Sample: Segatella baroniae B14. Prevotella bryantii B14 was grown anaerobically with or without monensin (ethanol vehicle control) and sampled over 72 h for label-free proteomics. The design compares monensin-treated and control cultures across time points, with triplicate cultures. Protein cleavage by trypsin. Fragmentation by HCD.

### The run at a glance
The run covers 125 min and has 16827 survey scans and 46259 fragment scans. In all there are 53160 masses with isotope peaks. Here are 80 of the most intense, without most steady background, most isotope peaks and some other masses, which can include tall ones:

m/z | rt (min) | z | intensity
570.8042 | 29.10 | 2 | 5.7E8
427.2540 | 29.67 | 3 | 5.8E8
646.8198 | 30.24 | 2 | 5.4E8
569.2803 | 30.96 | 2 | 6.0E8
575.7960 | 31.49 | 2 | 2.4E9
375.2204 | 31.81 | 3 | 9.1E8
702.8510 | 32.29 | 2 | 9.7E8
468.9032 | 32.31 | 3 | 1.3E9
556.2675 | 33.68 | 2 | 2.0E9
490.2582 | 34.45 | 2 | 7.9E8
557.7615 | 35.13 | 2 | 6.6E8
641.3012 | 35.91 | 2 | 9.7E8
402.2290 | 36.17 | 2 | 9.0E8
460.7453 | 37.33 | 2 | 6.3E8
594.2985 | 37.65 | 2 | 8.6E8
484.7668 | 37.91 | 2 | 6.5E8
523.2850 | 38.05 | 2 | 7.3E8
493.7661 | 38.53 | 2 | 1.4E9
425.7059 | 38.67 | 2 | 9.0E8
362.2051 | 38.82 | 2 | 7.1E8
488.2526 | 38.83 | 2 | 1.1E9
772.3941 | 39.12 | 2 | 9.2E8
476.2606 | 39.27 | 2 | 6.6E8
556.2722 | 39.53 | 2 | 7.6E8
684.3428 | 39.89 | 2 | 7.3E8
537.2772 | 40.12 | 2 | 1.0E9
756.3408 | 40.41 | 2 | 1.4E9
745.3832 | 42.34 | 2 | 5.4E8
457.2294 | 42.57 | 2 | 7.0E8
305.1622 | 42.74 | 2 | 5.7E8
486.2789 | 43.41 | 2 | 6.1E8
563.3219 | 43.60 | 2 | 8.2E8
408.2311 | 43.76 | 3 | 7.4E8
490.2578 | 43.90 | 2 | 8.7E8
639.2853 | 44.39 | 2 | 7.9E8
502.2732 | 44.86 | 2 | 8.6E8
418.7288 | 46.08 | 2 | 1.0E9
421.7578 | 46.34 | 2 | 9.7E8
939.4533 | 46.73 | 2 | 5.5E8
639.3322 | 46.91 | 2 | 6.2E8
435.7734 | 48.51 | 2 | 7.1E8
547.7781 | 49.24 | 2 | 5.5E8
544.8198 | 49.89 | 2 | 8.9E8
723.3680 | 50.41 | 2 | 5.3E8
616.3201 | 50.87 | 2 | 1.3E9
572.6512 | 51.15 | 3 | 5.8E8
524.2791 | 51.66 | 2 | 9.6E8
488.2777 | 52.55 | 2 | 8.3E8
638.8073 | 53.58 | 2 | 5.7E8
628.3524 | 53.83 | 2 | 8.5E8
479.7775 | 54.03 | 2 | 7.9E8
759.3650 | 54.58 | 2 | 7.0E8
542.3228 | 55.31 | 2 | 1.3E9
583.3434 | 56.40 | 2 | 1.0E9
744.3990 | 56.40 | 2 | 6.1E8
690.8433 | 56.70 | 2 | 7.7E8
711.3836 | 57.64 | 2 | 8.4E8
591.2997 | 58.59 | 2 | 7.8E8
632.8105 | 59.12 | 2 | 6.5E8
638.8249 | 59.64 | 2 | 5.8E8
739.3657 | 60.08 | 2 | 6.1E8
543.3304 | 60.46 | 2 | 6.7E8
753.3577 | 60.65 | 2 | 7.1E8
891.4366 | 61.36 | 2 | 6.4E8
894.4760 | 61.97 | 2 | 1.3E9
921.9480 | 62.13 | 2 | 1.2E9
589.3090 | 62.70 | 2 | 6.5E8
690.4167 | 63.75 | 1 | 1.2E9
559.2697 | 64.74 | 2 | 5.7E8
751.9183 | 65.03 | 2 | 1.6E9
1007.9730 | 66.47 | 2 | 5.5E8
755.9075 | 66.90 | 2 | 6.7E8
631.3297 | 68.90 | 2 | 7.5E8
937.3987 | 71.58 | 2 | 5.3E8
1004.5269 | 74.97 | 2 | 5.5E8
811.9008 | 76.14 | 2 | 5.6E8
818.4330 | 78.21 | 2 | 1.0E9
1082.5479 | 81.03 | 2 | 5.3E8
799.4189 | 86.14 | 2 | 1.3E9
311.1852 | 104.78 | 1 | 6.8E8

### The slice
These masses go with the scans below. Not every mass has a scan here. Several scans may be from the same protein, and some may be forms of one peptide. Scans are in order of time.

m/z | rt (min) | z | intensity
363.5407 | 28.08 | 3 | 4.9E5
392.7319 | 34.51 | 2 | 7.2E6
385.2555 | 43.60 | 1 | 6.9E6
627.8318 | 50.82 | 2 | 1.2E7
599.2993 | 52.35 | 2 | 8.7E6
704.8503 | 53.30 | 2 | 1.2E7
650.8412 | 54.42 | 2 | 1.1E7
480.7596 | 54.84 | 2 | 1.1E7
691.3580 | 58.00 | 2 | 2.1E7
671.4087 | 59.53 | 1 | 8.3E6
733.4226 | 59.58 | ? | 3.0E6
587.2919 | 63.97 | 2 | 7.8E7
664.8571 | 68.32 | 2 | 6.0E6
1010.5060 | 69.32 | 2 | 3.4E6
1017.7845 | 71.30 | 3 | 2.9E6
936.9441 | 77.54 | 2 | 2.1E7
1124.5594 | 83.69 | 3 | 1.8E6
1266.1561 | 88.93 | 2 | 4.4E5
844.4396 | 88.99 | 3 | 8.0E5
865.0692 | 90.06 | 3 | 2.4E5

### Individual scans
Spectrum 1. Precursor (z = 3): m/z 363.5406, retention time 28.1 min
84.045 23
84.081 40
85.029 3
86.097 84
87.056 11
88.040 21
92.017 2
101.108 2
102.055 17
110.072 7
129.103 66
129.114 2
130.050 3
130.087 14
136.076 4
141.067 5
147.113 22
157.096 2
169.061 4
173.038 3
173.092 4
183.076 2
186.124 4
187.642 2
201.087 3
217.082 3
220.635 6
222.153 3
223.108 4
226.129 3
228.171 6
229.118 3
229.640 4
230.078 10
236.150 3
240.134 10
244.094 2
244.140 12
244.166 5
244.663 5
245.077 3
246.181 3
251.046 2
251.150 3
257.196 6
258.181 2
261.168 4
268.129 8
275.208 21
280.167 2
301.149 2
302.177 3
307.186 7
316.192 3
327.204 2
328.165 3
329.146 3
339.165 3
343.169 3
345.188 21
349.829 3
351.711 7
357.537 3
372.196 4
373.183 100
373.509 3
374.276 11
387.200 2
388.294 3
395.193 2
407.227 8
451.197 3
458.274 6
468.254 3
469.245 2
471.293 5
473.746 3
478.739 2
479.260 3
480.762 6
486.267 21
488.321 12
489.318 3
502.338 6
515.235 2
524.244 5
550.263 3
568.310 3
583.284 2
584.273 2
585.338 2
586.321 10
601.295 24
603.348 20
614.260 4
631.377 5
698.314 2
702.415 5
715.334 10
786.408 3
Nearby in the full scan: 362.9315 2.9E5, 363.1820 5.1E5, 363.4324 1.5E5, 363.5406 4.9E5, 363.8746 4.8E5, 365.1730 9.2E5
Hits: not identified

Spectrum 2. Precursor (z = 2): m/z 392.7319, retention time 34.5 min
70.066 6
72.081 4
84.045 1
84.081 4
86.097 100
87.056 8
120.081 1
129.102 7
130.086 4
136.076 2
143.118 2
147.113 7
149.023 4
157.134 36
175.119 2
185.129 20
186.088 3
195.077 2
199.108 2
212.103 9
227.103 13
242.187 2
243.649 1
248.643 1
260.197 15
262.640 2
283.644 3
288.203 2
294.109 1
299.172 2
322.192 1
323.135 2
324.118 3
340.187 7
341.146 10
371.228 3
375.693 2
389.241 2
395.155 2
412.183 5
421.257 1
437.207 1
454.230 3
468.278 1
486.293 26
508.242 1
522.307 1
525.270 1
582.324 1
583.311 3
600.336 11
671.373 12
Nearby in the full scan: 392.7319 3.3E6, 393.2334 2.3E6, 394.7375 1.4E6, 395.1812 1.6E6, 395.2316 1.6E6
Hits:
1) LANPEIK | 0.99
From: TonB-dependent receptor, plug (PBR_0181, D8DZX4, Segatella baroniae)
Fragment ions: 86.097 imm. L/I, 157.134 a(2), 486.293 y(4), 185.129 b(2), 260.197 y(2), 227.103 int PE, 671.373 y(6), 600.336 y(5), 341.146 int NPE, 212.103 int NP, 87.056 imm. N, 340.187 int PEI, 147.113 y(1), 129.102 y(1)-H2O, 70.066 imm. P, 412.183 int ANPE, 84.081 imm. K-NH3, 130.086 y(1)-NH3, 371.228 y(3)-H2O, 583.311 y(5)-NH3, 454.230 int NPEI, 186.088 int AN, 299.172 b(3), 323.135 int NPE-H2O, 389.241 y(3), 199.108 int PE-CO, 242.187 y(2)-H2O, 525.270 b(5), 582.324 y(5)-H2O, 508.242 b(5)-NH3, 243.649 y(4)^2, 84.045 imm. E-H2O, 468.278 y(4)-H2O

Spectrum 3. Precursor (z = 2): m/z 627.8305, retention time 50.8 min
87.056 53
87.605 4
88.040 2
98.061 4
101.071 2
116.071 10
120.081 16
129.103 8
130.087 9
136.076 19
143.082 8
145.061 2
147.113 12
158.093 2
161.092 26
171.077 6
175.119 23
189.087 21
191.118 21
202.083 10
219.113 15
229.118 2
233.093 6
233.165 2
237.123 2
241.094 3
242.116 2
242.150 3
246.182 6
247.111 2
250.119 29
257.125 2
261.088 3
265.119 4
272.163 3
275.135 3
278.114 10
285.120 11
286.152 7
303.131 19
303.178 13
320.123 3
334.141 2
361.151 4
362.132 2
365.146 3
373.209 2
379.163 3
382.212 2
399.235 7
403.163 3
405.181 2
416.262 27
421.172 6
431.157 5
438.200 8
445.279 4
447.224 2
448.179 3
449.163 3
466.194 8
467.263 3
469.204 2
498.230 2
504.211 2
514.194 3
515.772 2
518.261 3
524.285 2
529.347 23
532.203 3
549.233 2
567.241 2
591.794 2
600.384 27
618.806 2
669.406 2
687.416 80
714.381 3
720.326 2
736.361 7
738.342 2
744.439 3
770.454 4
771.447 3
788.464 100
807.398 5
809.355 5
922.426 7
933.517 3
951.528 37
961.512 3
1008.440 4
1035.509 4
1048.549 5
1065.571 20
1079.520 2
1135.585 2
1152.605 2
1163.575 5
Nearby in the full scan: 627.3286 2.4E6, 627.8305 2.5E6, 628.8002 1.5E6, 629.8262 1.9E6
Hits:
1) TSNYTSAILQR selected as M+1 | 0.99
From: TonB-dependent receptor, plug (PBR_0181, D8DZX4, Segatella baroniae)
Fragment ions: 788.464 y(7), 687.416 y(6), 87.056 imm. N, 951.528 y(8), 250.119 int NY-CO, 600.384 y(5), 416.262 y(3), 161.092 a(2), 175.119 y(1), 529.347 y(4), 189.087 b(2), 1065.571 y(9), 303.131 b(3), 136.076 imm. Y, 303.178 y(2), 285.120 b(3)-H2O, 278.114 int NY, 202.083 int SN, 466.194 b(4), 438.200 a(4), 399.235 y(3)-NH3, 286.152 y(2)-NH3, 171.077 b(2)-H2O, 1048.549 y(9)-NH3, 770.454 y(7)-H2O, 361.151 int NYT-H2O, 265.119 int YT, 365.146 int SNY, 933.517 y(8)-H2O, 467.263 y(8)-H2O^2, 448.179 b(4)-H2O, 379.163 int NYT, 272.163 int SAI, 275.135 a(3), 449.163 b(4)-NH3, 242.150 int LQ, 237.123 int YT-CO, 549.233 b(5)-H2O, 101.071 imm. Q, 373.209 int TSAI, 524.285 y(9)-H2O^2, 158.093 y(1)-NH3, 1135.585 y(10)-NH3, 567.241 b(5), 669.406 y(6)-H2O, 1152.605 y(10)

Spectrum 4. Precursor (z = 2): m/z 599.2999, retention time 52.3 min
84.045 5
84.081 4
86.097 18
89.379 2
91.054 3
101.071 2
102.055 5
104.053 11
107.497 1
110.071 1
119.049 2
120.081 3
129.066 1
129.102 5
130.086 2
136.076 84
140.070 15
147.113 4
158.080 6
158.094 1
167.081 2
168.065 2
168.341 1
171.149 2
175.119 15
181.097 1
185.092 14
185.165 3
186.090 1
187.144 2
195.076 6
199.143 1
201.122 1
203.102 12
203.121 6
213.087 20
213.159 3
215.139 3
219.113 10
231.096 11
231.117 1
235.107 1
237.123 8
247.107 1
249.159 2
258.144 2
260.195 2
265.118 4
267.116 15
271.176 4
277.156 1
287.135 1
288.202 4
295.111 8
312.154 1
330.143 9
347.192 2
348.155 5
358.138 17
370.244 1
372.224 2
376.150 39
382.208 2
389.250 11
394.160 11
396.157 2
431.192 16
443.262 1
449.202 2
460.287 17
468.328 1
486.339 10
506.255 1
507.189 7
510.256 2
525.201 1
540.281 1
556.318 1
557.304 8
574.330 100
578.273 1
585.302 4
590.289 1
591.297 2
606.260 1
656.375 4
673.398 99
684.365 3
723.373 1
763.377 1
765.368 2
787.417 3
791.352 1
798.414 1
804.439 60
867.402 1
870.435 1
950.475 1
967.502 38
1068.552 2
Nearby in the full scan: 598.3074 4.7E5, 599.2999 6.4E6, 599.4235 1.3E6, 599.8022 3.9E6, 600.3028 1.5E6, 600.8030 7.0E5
Hits:
1) ETYMVNATLR | 0.99
From: TonB-dependent receptor, plug (PBR_0181, D8DZX4, Segatella baroniae)
Fragment ions: 574.330 y(5), 673.398 y(6), 136.076 imm. Y, 804.439 y(7), 376.150 b(3)-H2O, 967.502 y(8), 213.087 b(2)-H2O, 86.097 imm. L/I, 460.287 y(4), 175.119 y(1), 267.116 int YM-CO, 203.102 a(2), 231.096 b(2), 104.053 imm. M, 394.160 b(3), 389.250 y(3), 295.111 int YM, 557.304 y(5)-NH3, 237.123 int TY-CO, 507.189 b(4)-H2O, 203.121 int MV-CO, 84.045 imm. E-H2O, 102.055 a(1), 265.118 int TY, 288.202 y(2), 656.375 y(6)-NH3, 271.176 y(2)-NH3, 787.417 y(7)-NH3, 215.139 int TL, 372.224 y(3)-NH3, 1068.552 y(9), 396.157 int TYM, 187.144 int TL-CO, 443.262 y(4)-NH3, 231.117 int MV, 950.475 y(8)-NH3, 556.318 y(5)-H2O, 525.201 b(4), 247.107 int TY-H2O, 590.289 p-H2O^2, 287.135 int NAT, 606.260 b(5)-H2O, 158.094 y(1)-NH3

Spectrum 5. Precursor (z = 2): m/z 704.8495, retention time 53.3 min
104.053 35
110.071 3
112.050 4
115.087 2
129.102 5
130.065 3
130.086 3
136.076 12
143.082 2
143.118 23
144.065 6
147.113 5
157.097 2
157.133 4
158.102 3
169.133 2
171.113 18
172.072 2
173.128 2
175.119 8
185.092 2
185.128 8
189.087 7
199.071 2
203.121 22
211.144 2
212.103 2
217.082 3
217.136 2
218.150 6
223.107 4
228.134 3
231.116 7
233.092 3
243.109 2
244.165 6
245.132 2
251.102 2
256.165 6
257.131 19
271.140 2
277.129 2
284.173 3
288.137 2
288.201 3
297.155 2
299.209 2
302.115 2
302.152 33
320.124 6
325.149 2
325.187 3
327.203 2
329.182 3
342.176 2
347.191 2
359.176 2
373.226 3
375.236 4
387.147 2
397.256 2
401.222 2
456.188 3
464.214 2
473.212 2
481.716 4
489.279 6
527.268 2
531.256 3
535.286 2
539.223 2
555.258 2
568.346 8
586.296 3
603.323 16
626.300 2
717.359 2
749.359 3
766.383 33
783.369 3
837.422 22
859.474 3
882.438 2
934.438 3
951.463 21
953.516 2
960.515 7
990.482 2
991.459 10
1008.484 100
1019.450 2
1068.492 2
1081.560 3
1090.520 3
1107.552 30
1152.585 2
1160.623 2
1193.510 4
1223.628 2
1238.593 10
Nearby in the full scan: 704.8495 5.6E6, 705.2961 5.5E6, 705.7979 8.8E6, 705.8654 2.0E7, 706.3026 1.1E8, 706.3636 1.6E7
Hits:
1) GIMVGNAYNNSLR | 0.90
From: TonB-dependent receptor, plug (PBR_0181, D8DZX4, Segatella baroniae)
Fragment ions: 1008.484 y(9), 104.053 imm. M, 766.383 y(6), 302.152 b(3), 1107.552 y(10), 143.118 a(2), 837.422 y(7), 203.121 int MV-CO, 951.463 y(8), 171.113 b(2), 603.323 y(5), 136.076 imm. Y, 1238.593 y(11), 991.459 y(9)-NH3, 175.119 y(1), 231.116 int MV, 489.279 y(4), 129.102 int VG-CO, 375.236 y(3), 1090.520 y(10)-NH3, 288.201 y(2), 586.296 y(5)-NH3, 749.359 y(6)-NH3, 373.226 a(4), 934.438 y(8)-NH3, 271.140 int VGN, 626.300 b(7)-NH3, 243.109 int GNA, 157.097 int VG, 288.137 int MVG, 555.258 b(6)-NH3, 342.176 int VGNA, 217.136 int IM-CO, 401.222 b(4), 245.132 int IM, 172.072 int GN, 990.482 y(9)-H2O

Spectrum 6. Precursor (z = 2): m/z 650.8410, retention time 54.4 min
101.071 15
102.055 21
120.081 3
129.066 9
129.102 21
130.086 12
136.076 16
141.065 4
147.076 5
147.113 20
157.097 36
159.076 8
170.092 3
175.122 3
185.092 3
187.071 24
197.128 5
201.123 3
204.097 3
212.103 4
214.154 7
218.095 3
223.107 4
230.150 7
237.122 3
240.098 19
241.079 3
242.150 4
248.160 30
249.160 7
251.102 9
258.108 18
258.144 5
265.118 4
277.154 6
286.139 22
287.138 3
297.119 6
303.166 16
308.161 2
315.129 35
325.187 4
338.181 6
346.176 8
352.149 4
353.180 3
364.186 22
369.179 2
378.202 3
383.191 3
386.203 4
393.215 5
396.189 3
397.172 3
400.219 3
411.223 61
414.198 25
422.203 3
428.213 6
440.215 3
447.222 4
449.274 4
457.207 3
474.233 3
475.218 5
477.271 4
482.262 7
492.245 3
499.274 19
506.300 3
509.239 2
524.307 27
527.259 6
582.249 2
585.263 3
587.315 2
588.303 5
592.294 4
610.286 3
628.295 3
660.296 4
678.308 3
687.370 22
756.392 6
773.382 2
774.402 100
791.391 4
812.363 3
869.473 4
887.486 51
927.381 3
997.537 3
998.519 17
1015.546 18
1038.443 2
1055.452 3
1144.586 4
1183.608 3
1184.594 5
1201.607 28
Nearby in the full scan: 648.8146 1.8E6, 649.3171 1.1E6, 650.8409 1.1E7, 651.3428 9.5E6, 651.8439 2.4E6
Hits:
1) VGEQISYIYTK | 0.99
From: TonB-dependent receptor, plug (PBR_0181, D8DZX4, Segatella baroniae)
Fragment ions: 774.402 y(6), 411.223 y(3), 887.486 y(7), 157.097 b(2), 315.129 int GEQ, 248.160 y(2), 1201.607 y(10), 524.307 y(4), 414.198 b(4), 187.071 int GE, 687.370 y(5), 364.186 int ISY, 286.139 b(3), 102.055 imm. E, 129.102 a(2), 147.113 y(1), 499.274 y(8)-H2O^2, 240.098 int EQ-H2O, 1015.546 y(8), 258.108 int EQ, 998.519 y(8)-NH3, 136.076 imm. Y, 101.071 imm. Q, 130.086 y(1)-NH3, 251.102 int SY, 346.176 int ISY-H2O, 159.076 int GE-CO, 249.160 int YI-CO, 214.154 int QI-CO, 230.150 y(2)-H2O, 428.213 int GEQI, 277.154 int YI, 756.392 y(6)-H2O, 297.119 int GEQ-H2O, 258.144 a(3), 393.215 y(3)-H2O, 242.150 int QI, 223.107 int SY-CO, 1144.586 y(9), 265.118 int YT, 477.271 int ISYI, 386.203 a(4), 869.473 y(7)-H2O, 997.537 y(8)-H2O, 396.189 b(4)-H2O, 440.215 int YIY, 492.245 int QISY, 506.300 y(4)-H2O, 397.172 b(4)-NH3, 201.123 int IS, 1183.608 y(10)-H2O, 378.202 int IYT, 237.122 int YT-CO

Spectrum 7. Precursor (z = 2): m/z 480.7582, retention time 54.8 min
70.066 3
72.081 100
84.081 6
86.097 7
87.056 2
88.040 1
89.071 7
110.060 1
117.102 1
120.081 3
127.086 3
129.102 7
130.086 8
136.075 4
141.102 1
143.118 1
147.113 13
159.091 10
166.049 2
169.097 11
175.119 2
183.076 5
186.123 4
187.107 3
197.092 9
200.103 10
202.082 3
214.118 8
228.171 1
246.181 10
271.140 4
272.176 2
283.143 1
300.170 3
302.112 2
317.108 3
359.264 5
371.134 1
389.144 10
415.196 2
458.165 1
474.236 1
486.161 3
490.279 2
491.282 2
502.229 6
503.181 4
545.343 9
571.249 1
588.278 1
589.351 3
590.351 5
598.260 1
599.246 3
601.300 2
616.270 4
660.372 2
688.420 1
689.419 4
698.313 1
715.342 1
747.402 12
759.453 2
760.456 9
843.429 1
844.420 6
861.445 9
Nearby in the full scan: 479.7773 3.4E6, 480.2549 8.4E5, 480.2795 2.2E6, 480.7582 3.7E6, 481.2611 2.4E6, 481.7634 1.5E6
Hits:
1) VNSDWLVK | 0.99
From: TonB-dependent receptor, plug (PBR_0181, D8DZX4, Segatella baroniae)
Fragment ions: 72.081 imm. V, 147.113 y(1), 747.402 y(6), 246.181 y(2), 389.144 int SDW, 159.091 imm. W, 861.445 y(7), 197.092 b(2)-NH3, 545.343 y(4), 214.118 b(2), 130.086 y(1)-NH3, 86.097 imm. L/I, 129.102 y(1)-H2O, 84.081 imm. K-NH3, 502.229 int SDWL, 844.420 y(7)-NH3, 359.264 y(3), 186.123 a(2), 300.170 int WL, 202.082 int NS, 317.108 int NSD, 87.056 imm. N, 660.372 y(5), 302.112 int DW, 415.196 int DWL, 272.176 int WL-CO, 698.313 b(6)-NH3, 88.040 imm. D, 283.143 b(3)-H2O, 843.429 y(7)-H2O, 715.342 b(6), 228.171 y(2)-H2O, 371.134 int SDW-H2O
Probably co-isolated: AQAVVAMLR, charge 2, m/z 479.78; its peaks: 175.119 y(1), 200.103 b(2), 271.140 b(3), 490.279 y(4), 589.351 y(5), 688.420 y(6), 759.453 y(7)

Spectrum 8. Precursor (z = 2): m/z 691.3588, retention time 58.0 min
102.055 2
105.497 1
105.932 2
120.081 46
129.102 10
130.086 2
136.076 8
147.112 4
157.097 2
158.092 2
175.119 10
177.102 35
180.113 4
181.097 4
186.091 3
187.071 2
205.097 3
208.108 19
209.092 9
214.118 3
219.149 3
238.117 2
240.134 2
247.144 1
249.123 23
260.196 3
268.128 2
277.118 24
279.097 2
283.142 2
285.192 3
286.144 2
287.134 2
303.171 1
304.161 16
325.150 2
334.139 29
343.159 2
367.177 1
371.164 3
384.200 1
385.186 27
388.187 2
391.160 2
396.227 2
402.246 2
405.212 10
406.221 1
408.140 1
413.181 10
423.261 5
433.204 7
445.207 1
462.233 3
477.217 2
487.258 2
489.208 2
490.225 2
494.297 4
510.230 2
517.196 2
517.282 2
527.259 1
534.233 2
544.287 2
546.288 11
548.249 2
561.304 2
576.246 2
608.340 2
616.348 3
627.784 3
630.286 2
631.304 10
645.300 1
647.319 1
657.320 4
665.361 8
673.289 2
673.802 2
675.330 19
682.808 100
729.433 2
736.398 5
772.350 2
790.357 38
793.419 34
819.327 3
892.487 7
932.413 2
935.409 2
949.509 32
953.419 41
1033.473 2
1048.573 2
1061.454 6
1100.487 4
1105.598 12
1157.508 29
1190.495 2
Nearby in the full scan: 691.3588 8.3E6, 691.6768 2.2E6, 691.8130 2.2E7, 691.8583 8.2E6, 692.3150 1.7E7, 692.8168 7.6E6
Hits:
1) FEGVGVGAGNAYLK | 0.99
From: TonB-dependent receptor, plug (PBR_0181, D8DZX4, Segatella baroniae)
Fragment ions: 120.081 imm. F, 793.419 y(8), 949.509 y(10), 334.139 b(3), 277.118 b(2), 249.123 a(2), 1105.598 y(12), 129.102 y(1)-H2O, 405.212 a(4), 136.076 imm. Y, 665.361 y(6), 433.204 b(4), 892.487 y(9), 423.261 y(3), 736.398 y(7), 147.112 y(1), 494.297 y(4), 260.196 y(2), 214.118 int GVG, 462.233 a(5), 1048.573 y(11), 490.225 b(5), 102.055 imm. E, 608.340 y(5), 343.159 int EGVG, 130.086 y(1)-NH3
Probably co-isolated: QPGFYDELEER, charge 2, m/z 691.81; its peaks: 175.119 y(1), 283.142 b(3), 304.161 y(2), 546.288 y(4), 675.330 y(5), 790.357 y(6), 953.419 y(7), 1100.487 y(8), 1157.508 y(9)

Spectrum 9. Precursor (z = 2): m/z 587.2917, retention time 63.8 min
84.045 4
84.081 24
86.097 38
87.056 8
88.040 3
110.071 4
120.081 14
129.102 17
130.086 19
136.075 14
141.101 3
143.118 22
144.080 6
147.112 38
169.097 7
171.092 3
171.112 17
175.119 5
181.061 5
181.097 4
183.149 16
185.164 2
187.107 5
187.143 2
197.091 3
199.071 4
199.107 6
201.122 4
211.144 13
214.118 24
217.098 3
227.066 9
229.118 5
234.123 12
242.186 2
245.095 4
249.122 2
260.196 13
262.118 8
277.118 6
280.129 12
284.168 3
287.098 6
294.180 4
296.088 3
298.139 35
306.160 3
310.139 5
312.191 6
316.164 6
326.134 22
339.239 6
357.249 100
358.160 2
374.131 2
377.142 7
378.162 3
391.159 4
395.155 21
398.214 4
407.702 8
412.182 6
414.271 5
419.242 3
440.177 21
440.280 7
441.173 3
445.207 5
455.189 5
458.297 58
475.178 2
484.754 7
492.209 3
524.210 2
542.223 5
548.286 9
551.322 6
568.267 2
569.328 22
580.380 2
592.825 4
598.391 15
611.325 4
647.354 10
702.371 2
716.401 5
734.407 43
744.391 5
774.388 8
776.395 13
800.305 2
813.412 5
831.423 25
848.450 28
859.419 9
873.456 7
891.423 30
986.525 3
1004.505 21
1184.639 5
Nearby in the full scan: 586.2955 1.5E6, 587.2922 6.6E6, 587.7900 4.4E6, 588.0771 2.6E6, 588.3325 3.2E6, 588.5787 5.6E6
Hits: no reliable match
Several fragments fit a peptide of similar m/z: KVVISAPAGNDLPTIVYNVNHK, charge 4, m/z 588.08; its peaks: 147.112 y(1), 398.214 y(3), 598.391 b(6), 611.325 y(5), 774.388 y(6), 873.456 y(7), 1184.639 y(10)

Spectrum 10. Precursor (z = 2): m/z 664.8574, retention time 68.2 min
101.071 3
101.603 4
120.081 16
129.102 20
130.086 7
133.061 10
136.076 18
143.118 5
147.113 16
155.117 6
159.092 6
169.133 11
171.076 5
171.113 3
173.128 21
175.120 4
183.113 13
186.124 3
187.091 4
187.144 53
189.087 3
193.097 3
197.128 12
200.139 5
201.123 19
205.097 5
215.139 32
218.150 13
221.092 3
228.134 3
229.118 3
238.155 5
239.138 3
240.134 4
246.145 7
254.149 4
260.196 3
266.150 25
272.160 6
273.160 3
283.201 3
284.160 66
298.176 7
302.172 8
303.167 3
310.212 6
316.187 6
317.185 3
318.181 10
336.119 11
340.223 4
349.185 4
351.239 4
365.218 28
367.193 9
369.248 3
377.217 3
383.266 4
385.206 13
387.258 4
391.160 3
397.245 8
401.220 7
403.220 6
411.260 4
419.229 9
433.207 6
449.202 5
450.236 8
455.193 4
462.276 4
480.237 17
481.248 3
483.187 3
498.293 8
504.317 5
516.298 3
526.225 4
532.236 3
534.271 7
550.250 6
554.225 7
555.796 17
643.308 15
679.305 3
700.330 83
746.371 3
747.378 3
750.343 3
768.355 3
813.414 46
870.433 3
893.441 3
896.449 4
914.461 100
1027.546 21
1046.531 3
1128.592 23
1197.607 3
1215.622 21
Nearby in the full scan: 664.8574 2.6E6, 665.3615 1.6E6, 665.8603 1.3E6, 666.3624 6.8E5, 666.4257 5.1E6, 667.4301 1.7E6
Hits:
1) ISTITLGYDFAK | 0.99
From: TonB-dependent receptor, plug (PBR_0181, D8DZX4, Segatella baroniae)
Fragment ions: 914.461 y(8), 700.330 y(6), 284.160 b(3)-H2O, 187.144 int TI-CO, 813.414 y(7), 215.139 int TI, 365.218 y(3), 1128.592 y(10), 1215.622 y(11), 1027.546 y(9), 173.128 a(2), 129.102 y(1)-H2O, 201.123 b(2), 136.076 imm. Y, 555.796 y(10)-H2O^2, 120.081 imm. F, 147.113 y(1), 643.308 y(5), 218.150 y(2), 183.113 b(2)-H2O, 197.128 int TI-H2O, 336.119 int GYD, 498.293 b(5)-H2O, 302.172 b(3), 397.245 b(4)-H2O, 298.176 int TIT-H2O, 130.086 y(1)-NH3, 272.160 int TLG, 316.187 int TIT, 403.220 int STIT, 171.076 int ST-H2O, 200.139 y(2)-H2O, 449.202 int LGYD, 143.118 int LG-CO, 254.149 int TLG-H2O, 896.449 y(8)-H2O, 483.187 int GYDF, 1197.607 y(11)-H2O, 171.113 int LG, 193.097 int GY-CO, 189.087 int ST, 516.298 b(5), 221.092 int GY

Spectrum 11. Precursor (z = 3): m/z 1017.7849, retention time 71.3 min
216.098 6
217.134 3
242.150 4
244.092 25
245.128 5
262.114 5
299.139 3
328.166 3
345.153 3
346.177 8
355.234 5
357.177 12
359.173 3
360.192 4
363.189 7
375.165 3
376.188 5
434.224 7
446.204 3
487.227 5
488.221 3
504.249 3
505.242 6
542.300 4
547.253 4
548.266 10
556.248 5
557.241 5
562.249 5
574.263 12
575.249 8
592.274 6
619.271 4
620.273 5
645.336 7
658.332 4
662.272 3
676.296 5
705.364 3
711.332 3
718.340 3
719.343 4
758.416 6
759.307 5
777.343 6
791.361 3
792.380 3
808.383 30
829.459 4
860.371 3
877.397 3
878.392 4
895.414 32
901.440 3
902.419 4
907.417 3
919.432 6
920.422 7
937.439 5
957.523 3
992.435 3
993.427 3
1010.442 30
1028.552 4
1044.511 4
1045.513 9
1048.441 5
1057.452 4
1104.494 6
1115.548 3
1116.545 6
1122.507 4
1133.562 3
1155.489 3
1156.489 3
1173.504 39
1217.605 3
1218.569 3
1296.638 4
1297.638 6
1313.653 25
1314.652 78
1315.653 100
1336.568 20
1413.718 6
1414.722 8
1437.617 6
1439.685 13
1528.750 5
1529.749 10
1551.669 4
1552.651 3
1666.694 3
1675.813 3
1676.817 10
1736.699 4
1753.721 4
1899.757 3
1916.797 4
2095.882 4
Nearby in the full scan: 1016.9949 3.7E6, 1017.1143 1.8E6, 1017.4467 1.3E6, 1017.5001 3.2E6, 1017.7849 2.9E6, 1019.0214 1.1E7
Hits:
1) AAFNTSPFTPVYSDNTYYDSPYNATDK selected as M+2 | 0.98
From: TonB-dependent receptor, plug (PBR_0181, D8DZX4, Segatella baroniae)
Fragment ions: 1173.504 y(10), 895.414 y(8), 808.383 y(7), 1010.442 y(9), 1336.568 y(11), 574.263 b(6)-H2O, 548.266 y(5), 575.249 b(6)-NH3, 346.177 int PFT, 920.422 b(9)-NH3, 434.224 y(4), 363.189 y(3), 1437.617 y(12), 919.432 b(9)-H2O, 1297.638 b(12) M+1, 505.242 b(5), 1116.545 b(11)-NH3, 592.274 b(6), 562.249 int PVYSD, 1048.441 y(18)-NH3^2, 487.227 b(5)-H2O, 937.439 b(9), 676.296 int PVYSDN, 1296.638 b(12), 1753.721 y(15), 1551.669 y(13), 1736.699 y(15)-NH3, 360.192 int PVY, 542.300 int PFTPV, 878.392 y(8)-NH3, 547.253 int PYNAT, 2095.882 y(18)-NH3, 1916.797 y(16), 1133.562 b(11), 1156.489 y(10)-NH3, 1155.489 y(10)-H2O, 877.397 y(8)-H2O, 1899.757 y(16)-NH3, 791.361 y(7)-NH3, 1115.548 b(11)-H2O, 711.332 y(6), 993.427 y(9)-NH3, 705.364 int PFTPVY, 328.166 int PFT-H2O, 992.435 y(9)-H2O, 446.204 int PYNA, 1666.694 y(14), 375.165 int PYN

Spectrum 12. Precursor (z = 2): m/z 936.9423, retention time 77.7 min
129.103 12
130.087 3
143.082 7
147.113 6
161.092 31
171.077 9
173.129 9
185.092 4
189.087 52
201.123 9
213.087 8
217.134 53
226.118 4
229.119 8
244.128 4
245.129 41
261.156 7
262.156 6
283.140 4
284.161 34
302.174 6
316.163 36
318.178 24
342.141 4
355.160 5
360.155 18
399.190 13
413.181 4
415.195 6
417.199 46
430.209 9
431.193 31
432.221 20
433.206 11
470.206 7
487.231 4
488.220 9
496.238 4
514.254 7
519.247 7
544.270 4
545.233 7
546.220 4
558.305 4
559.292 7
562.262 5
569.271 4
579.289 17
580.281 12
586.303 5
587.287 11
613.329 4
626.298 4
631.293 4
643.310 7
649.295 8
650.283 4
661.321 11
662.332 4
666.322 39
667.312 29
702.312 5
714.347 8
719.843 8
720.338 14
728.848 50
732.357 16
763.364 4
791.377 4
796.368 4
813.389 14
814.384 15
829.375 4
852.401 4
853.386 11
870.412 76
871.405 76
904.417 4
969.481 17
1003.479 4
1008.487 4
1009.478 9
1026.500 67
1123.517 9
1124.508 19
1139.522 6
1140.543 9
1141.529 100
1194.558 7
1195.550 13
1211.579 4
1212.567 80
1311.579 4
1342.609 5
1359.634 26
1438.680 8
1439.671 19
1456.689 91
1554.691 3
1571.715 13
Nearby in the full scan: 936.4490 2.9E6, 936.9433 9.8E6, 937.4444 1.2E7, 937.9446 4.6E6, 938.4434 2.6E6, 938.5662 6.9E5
Hits: unknown
Several fragments fit a peptide of similar m/z: TSLDPFANGVGFSFNGNK, charge 2, m/z 936.45; its peaks: 147.113 y(1), 189.087 b(2), 261.156 y(2), 318.178 y(3), 417.199 b(4), 432.221 y(4), 514.254 b(5), 579.289 y(5), 661.321 b(6), 666.322 y(6), 732.357 b(7), 813.389 y(7), 870.412 y(8), 969.481 y(9), 1026.500 y(10), 1140.543 y(11), 1211.579 y(12)

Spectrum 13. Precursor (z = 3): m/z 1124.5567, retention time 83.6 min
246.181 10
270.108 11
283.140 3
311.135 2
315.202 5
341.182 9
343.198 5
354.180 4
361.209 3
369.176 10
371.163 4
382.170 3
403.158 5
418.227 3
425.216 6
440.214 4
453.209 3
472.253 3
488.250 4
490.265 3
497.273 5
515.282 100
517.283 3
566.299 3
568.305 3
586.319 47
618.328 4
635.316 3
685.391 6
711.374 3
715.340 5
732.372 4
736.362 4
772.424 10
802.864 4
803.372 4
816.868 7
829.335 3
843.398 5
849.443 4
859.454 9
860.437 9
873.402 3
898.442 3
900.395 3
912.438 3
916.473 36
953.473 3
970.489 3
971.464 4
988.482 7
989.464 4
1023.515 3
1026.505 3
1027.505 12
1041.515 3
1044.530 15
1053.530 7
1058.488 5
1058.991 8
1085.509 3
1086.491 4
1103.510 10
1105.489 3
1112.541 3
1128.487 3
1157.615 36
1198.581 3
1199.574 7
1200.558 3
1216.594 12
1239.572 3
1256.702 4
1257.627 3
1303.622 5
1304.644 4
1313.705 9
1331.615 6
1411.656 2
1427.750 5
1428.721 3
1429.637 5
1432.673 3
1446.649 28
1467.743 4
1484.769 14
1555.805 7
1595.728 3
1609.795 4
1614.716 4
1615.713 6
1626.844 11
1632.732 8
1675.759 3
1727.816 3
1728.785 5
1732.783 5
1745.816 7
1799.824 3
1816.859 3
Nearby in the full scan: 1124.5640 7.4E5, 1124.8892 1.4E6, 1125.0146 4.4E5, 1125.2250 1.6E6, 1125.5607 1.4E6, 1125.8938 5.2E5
Hits:
1) TAGIFQNQQDIDDWIAAGNGVLQGSSVAPGDVK | 0.99
From: TonB-dependent receptor, plug (PBR_0181, D8DZX4, Segatella baroniae)
Fragment ions: 515.282 y(5), 586.319 y(6), 1157.615 y(12), 916.473 y(10), 1446.649 b(13), 1044.530 y(11), 1484.769 y(16), 1027.505 y(11)-NH3, 1216.594 b(11), 270.108 int PGD, 1626.844 y(18), 1103.510 b(10), 369.176 int PGDV, 246.181 y(2), 772.424 y(8), 1313.705 y(14), 859.454 y(9), 1632.732 b(14), 1555.805 y(17), 988.482 b(9), 1199.574 b(11)-NH3, 1745.816 b(15), 1615.713 b(14)-NH3, 685.391 y(7), 1331.615 b(12), 497.273 y(5)-H2O, 343.198 b(4), 1728.785 b(15)-NH3, 843.398 b(8)-NH3, 715.340 b(7)-NH3, 315.202 a(4), 1303.622 a(12), 1427.750 y(15), 618.328 b(6), 971.464 b(9)-NH3, 1467.743 y(16)-NH3, 1614.716 b(14)-H2O, 1086.491 b(10)-NH3, 732.372 b(7), 568.305 y(6)-H2O, 418.227 y(4), 361.209 y(3), 1816.859 b(16), 1727.816 b(15)-H2O, 472.253 b(5)-H2O, 1799.824 b(16)-NH3, 490.265 b(5), 1198.581 b(11)-H2O, 1085.509 b(10)-H2O

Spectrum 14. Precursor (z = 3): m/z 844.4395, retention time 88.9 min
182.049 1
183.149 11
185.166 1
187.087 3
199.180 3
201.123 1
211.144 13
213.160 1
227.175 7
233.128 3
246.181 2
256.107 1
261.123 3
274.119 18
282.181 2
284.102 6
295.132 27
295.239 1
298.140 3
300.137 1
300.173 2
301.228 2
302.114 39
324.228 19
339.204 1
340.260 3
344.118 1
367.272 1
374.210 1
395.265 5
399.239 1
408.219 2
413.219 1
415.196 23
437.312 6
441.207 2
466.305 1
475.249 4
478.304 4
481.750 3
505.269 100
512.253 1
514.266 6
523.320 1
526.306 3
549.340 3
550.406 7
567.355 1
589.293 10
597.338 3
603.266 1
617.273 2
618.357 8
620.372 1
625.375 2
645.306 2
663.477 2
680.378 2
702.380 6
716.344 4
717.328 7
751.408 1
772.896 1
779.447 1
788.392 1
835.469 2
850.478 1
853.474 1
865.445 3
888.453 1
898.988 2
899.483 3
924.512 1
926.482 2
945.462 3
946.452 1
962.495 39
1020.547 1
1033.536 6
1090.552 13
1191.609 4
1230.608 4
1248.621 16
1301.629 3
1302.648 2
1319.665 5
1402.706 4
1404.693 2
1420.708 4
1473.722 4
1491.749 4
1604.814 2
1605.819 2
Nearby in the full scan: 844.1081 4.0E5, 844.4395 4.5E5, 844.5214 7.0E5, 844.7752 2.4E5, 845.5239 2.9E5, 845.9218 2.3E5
Hits:
1) DWLVMAPILATAGTGAPYINGGDVK selected as M+1 | 0.99
From: TonB-dependent receptor, plug (PBR_0181, D8DZX4, Segatella baroniae)
Fragment ions: 962.495 y(9), 302.114 b(2), 415.196 b(3), 324.228 int PIL, 274.119 a(2), 1248.621 y(13), 1090.552 y(11), 211.144 int PI, 183.149 int PI-CO, 589.293 y(6), 227.175 int IL, 514.266 b(4), 702.380 y(7), 1033.536 y(10), 284.102 b(2)-H2O, 395.265 int APIL, 1319.665 y(14), 1230.608 y(13)-H2O, 1402.706 y(15)-H2O, 1420.708 y(15), 716.344 b(6), 475.249 y(5), 1191.609 y(12), 1473.722 y(16)-H2O, 1491.749 y(16), 199.180 int IL-CO, 865.445 y(8), 481.750 y(9)^2, 261.123 int PY, 899.483 y(19)-NH3^2, 945.462 y(9)-NH3, 233.128 int PY-CO, 1605.819 y(17) M+1, 926.482 b(8), 1604.814 y(17), 282.181 int API, 246.181 y(2), 645.306 b(5), 898.988 y(19)-H2O^2, 300.173 int WL, 300.137 int MAP, 567.355 int PILATA, 185.166 int LV-CO, 374.210 int PYI, 413.219 int MAPI, 399.239 int WLV, 344.118 int NGGD, 213.160 int LV

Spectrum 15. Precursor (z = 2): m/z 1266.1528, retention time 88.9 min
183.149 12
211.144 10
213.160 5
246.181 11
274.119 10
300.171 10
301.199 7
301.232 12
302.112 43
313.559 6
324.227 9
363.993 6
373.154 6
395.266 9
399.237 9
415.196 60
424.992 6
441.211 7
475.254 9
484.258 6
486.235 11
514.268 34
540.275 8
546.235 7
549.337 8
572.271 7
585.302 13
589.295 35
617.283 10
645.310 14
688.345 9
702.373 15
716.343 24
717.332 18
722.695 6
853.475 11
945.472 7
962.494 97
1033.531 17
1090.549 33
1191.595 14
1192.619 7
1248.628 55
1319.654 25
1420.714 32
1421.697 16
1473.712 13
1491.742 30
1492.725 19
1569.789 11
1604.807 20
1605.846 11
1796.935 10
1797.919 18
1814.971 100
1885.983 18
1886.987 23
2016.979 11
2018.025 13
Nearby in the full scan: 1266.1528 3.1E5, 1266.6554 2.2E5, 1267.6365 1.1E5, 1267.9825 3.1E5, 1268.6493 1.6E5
Hits:
1) DWLVMAPILATAGTGAPYINGGDVK selected as M+1 | 0.99
From: TonB-dependent receptor, plug (PBR_0181, D8DZX4, Segatella baroniae)
Fragment ions: 1814.971 y(19), 962.494 y(9), 415.196 b(3), 1248.628 y(13), 302.112 b(2), 589.295 y(6), 514.268 b(4), 1090.549 y(11), 1420.714 y(15), 1491.742 y(16), 1319.654 y(14), 716.343 b(6), 1886.987 y(20) M+1, 1604.807 y(17), 1797.919 y(19)-NH3, 1885.983 y(20), 1033.531 y(10), 702.373 y(7), 645.310 b(5), 1191.595 y(12), 1473.712 y(16)-H2O, 183.149 int PI-CO, 246.181 y(2), 274.119 a(2), 1796.935 y(19)-H2O, 211.144 int PI, 300.171 int WL, 324.227 int PIL, 688.345 a(6), 395.266 int APIL, 399.237 int WLV, 475.254 y(5), 945.472 y(9)-NH3, 572.271 y(6)-NH3, 213.160 int LV

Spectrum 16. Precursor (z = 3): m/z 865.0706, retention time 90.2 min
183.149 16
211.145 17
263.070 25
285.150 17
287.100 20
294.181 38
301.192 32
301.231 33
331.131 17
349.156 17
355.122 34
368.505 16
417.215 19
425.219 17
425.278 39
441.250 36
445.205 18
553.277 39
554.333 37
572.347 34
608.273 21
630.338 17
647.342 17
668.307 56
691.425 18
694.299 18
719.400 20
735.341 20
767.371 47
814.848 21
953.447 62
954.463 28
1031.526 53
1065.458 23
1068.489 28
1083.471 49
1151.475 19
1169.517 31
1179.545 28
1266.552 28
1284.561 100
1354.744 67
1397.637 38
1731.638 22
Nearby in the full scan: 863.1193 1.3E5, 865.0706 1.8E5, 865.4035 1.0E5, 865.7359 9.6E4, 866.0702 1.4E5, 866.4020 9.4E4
Hits:
1) QYGIYDTAGNLIDTDWVDQMFK | 0.99
From: TonB-dependent receptor, plug (PBR_0181, D8DZX4, Segatella baroniae)
Fragment ions: 1284.561 y(10), 953.447 y(7), 668.307 y(5), 1083.471 b(10), 767.371 y(6), 553.277 y(4), 294.181 y(2), 1397.637 y(11), 1169.517 y(9), 1179.545 b(11)-NH3, 1266.552 y(10)-H2O, 1068.489 y(8), 1065.458 b(10)-H2O, 608.273 b(5)-NH3, 445.205 b(4)-NH3, 349.156 b(3), 425.219 y(3)

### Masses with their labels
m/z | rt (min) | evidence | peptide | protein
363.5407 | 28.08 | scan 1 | unknown | -
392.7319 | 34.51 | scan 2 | LANPEIK | TonB-dependent receptor, plug (D8DZX4)
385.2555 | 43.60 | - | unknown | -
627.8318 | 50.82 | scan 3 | TSNYTSAILQR selected as M+1 | TonB-dependent receptor, plug (D8DZX4)
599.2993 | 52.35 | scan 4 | ETYMVNATLR | TonB-dependent receptor, plug (D8DZX4)
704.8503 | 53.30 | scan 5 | GIMVGNAYNNSLR | TonB-dependent receptor, plug (D8DZX4)
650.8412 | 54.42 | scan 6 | VGEQISYIYTK | TonB-dependent receptor, plug (D8DZX4)
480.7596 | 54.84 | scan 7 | VNSDWLVK | TonB-dependent receptor, plug (D8DZX4)
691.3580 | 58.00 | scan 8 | FEGVGVGAGNAYLK | TonB-dependent receptor, plug (D8DZX4)
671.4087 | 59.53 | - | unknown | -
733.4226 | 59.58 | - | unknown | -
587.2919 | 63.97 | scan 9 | unknown | -
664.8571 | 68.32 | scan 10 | ISTITLGYDFAK | TonB-dependent receptor, plug (D8DZX4)
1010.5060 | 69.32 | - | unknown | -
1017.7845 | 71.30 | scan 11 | AAFNTSPFTPVYSDNTYYDSPYNATDK selected as M+2 | TonB-dependent receptor, plug (D8DZX4)
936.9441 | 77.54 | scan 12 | unknown | -
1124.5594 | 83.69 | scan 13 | TAGIFQNQQDIDDWIAAGNGVLQGSSVAPGDVK | TonB-dependent receptor, plug (D8DZX4)
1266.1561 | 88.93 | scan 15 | DWLVMAPILATAGTGAPYINGGDVK selected as M+1 | TonB-dependent receptor, plug (D8DZX4)
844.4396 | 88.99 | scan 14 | DWLVMAPILATAGTGAPYINGGDVK selected as M+1 | TonB-dependent receptor, plug (D8DZX4)
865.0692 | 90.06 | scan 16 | QYGIYDTAGNLIDTDWVDQMFK | TonB-dependent receptor, plug (D8DZX4)

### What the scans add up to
- Scans 2, 3, 4, 5, 6, 7, 8, 10, 11, 13, 14, 15 and 16: 12 peptides of TonB-dependent receptor, plug (PBR_0181, D8DZX4, Segatella baroniae). These scans cover residues 279-300, 350-357, 362-372, 375-414, 529-542, 590-599, 692-698, 731-755, 831-863, 926-936 and 971-982 of its 1044 residues.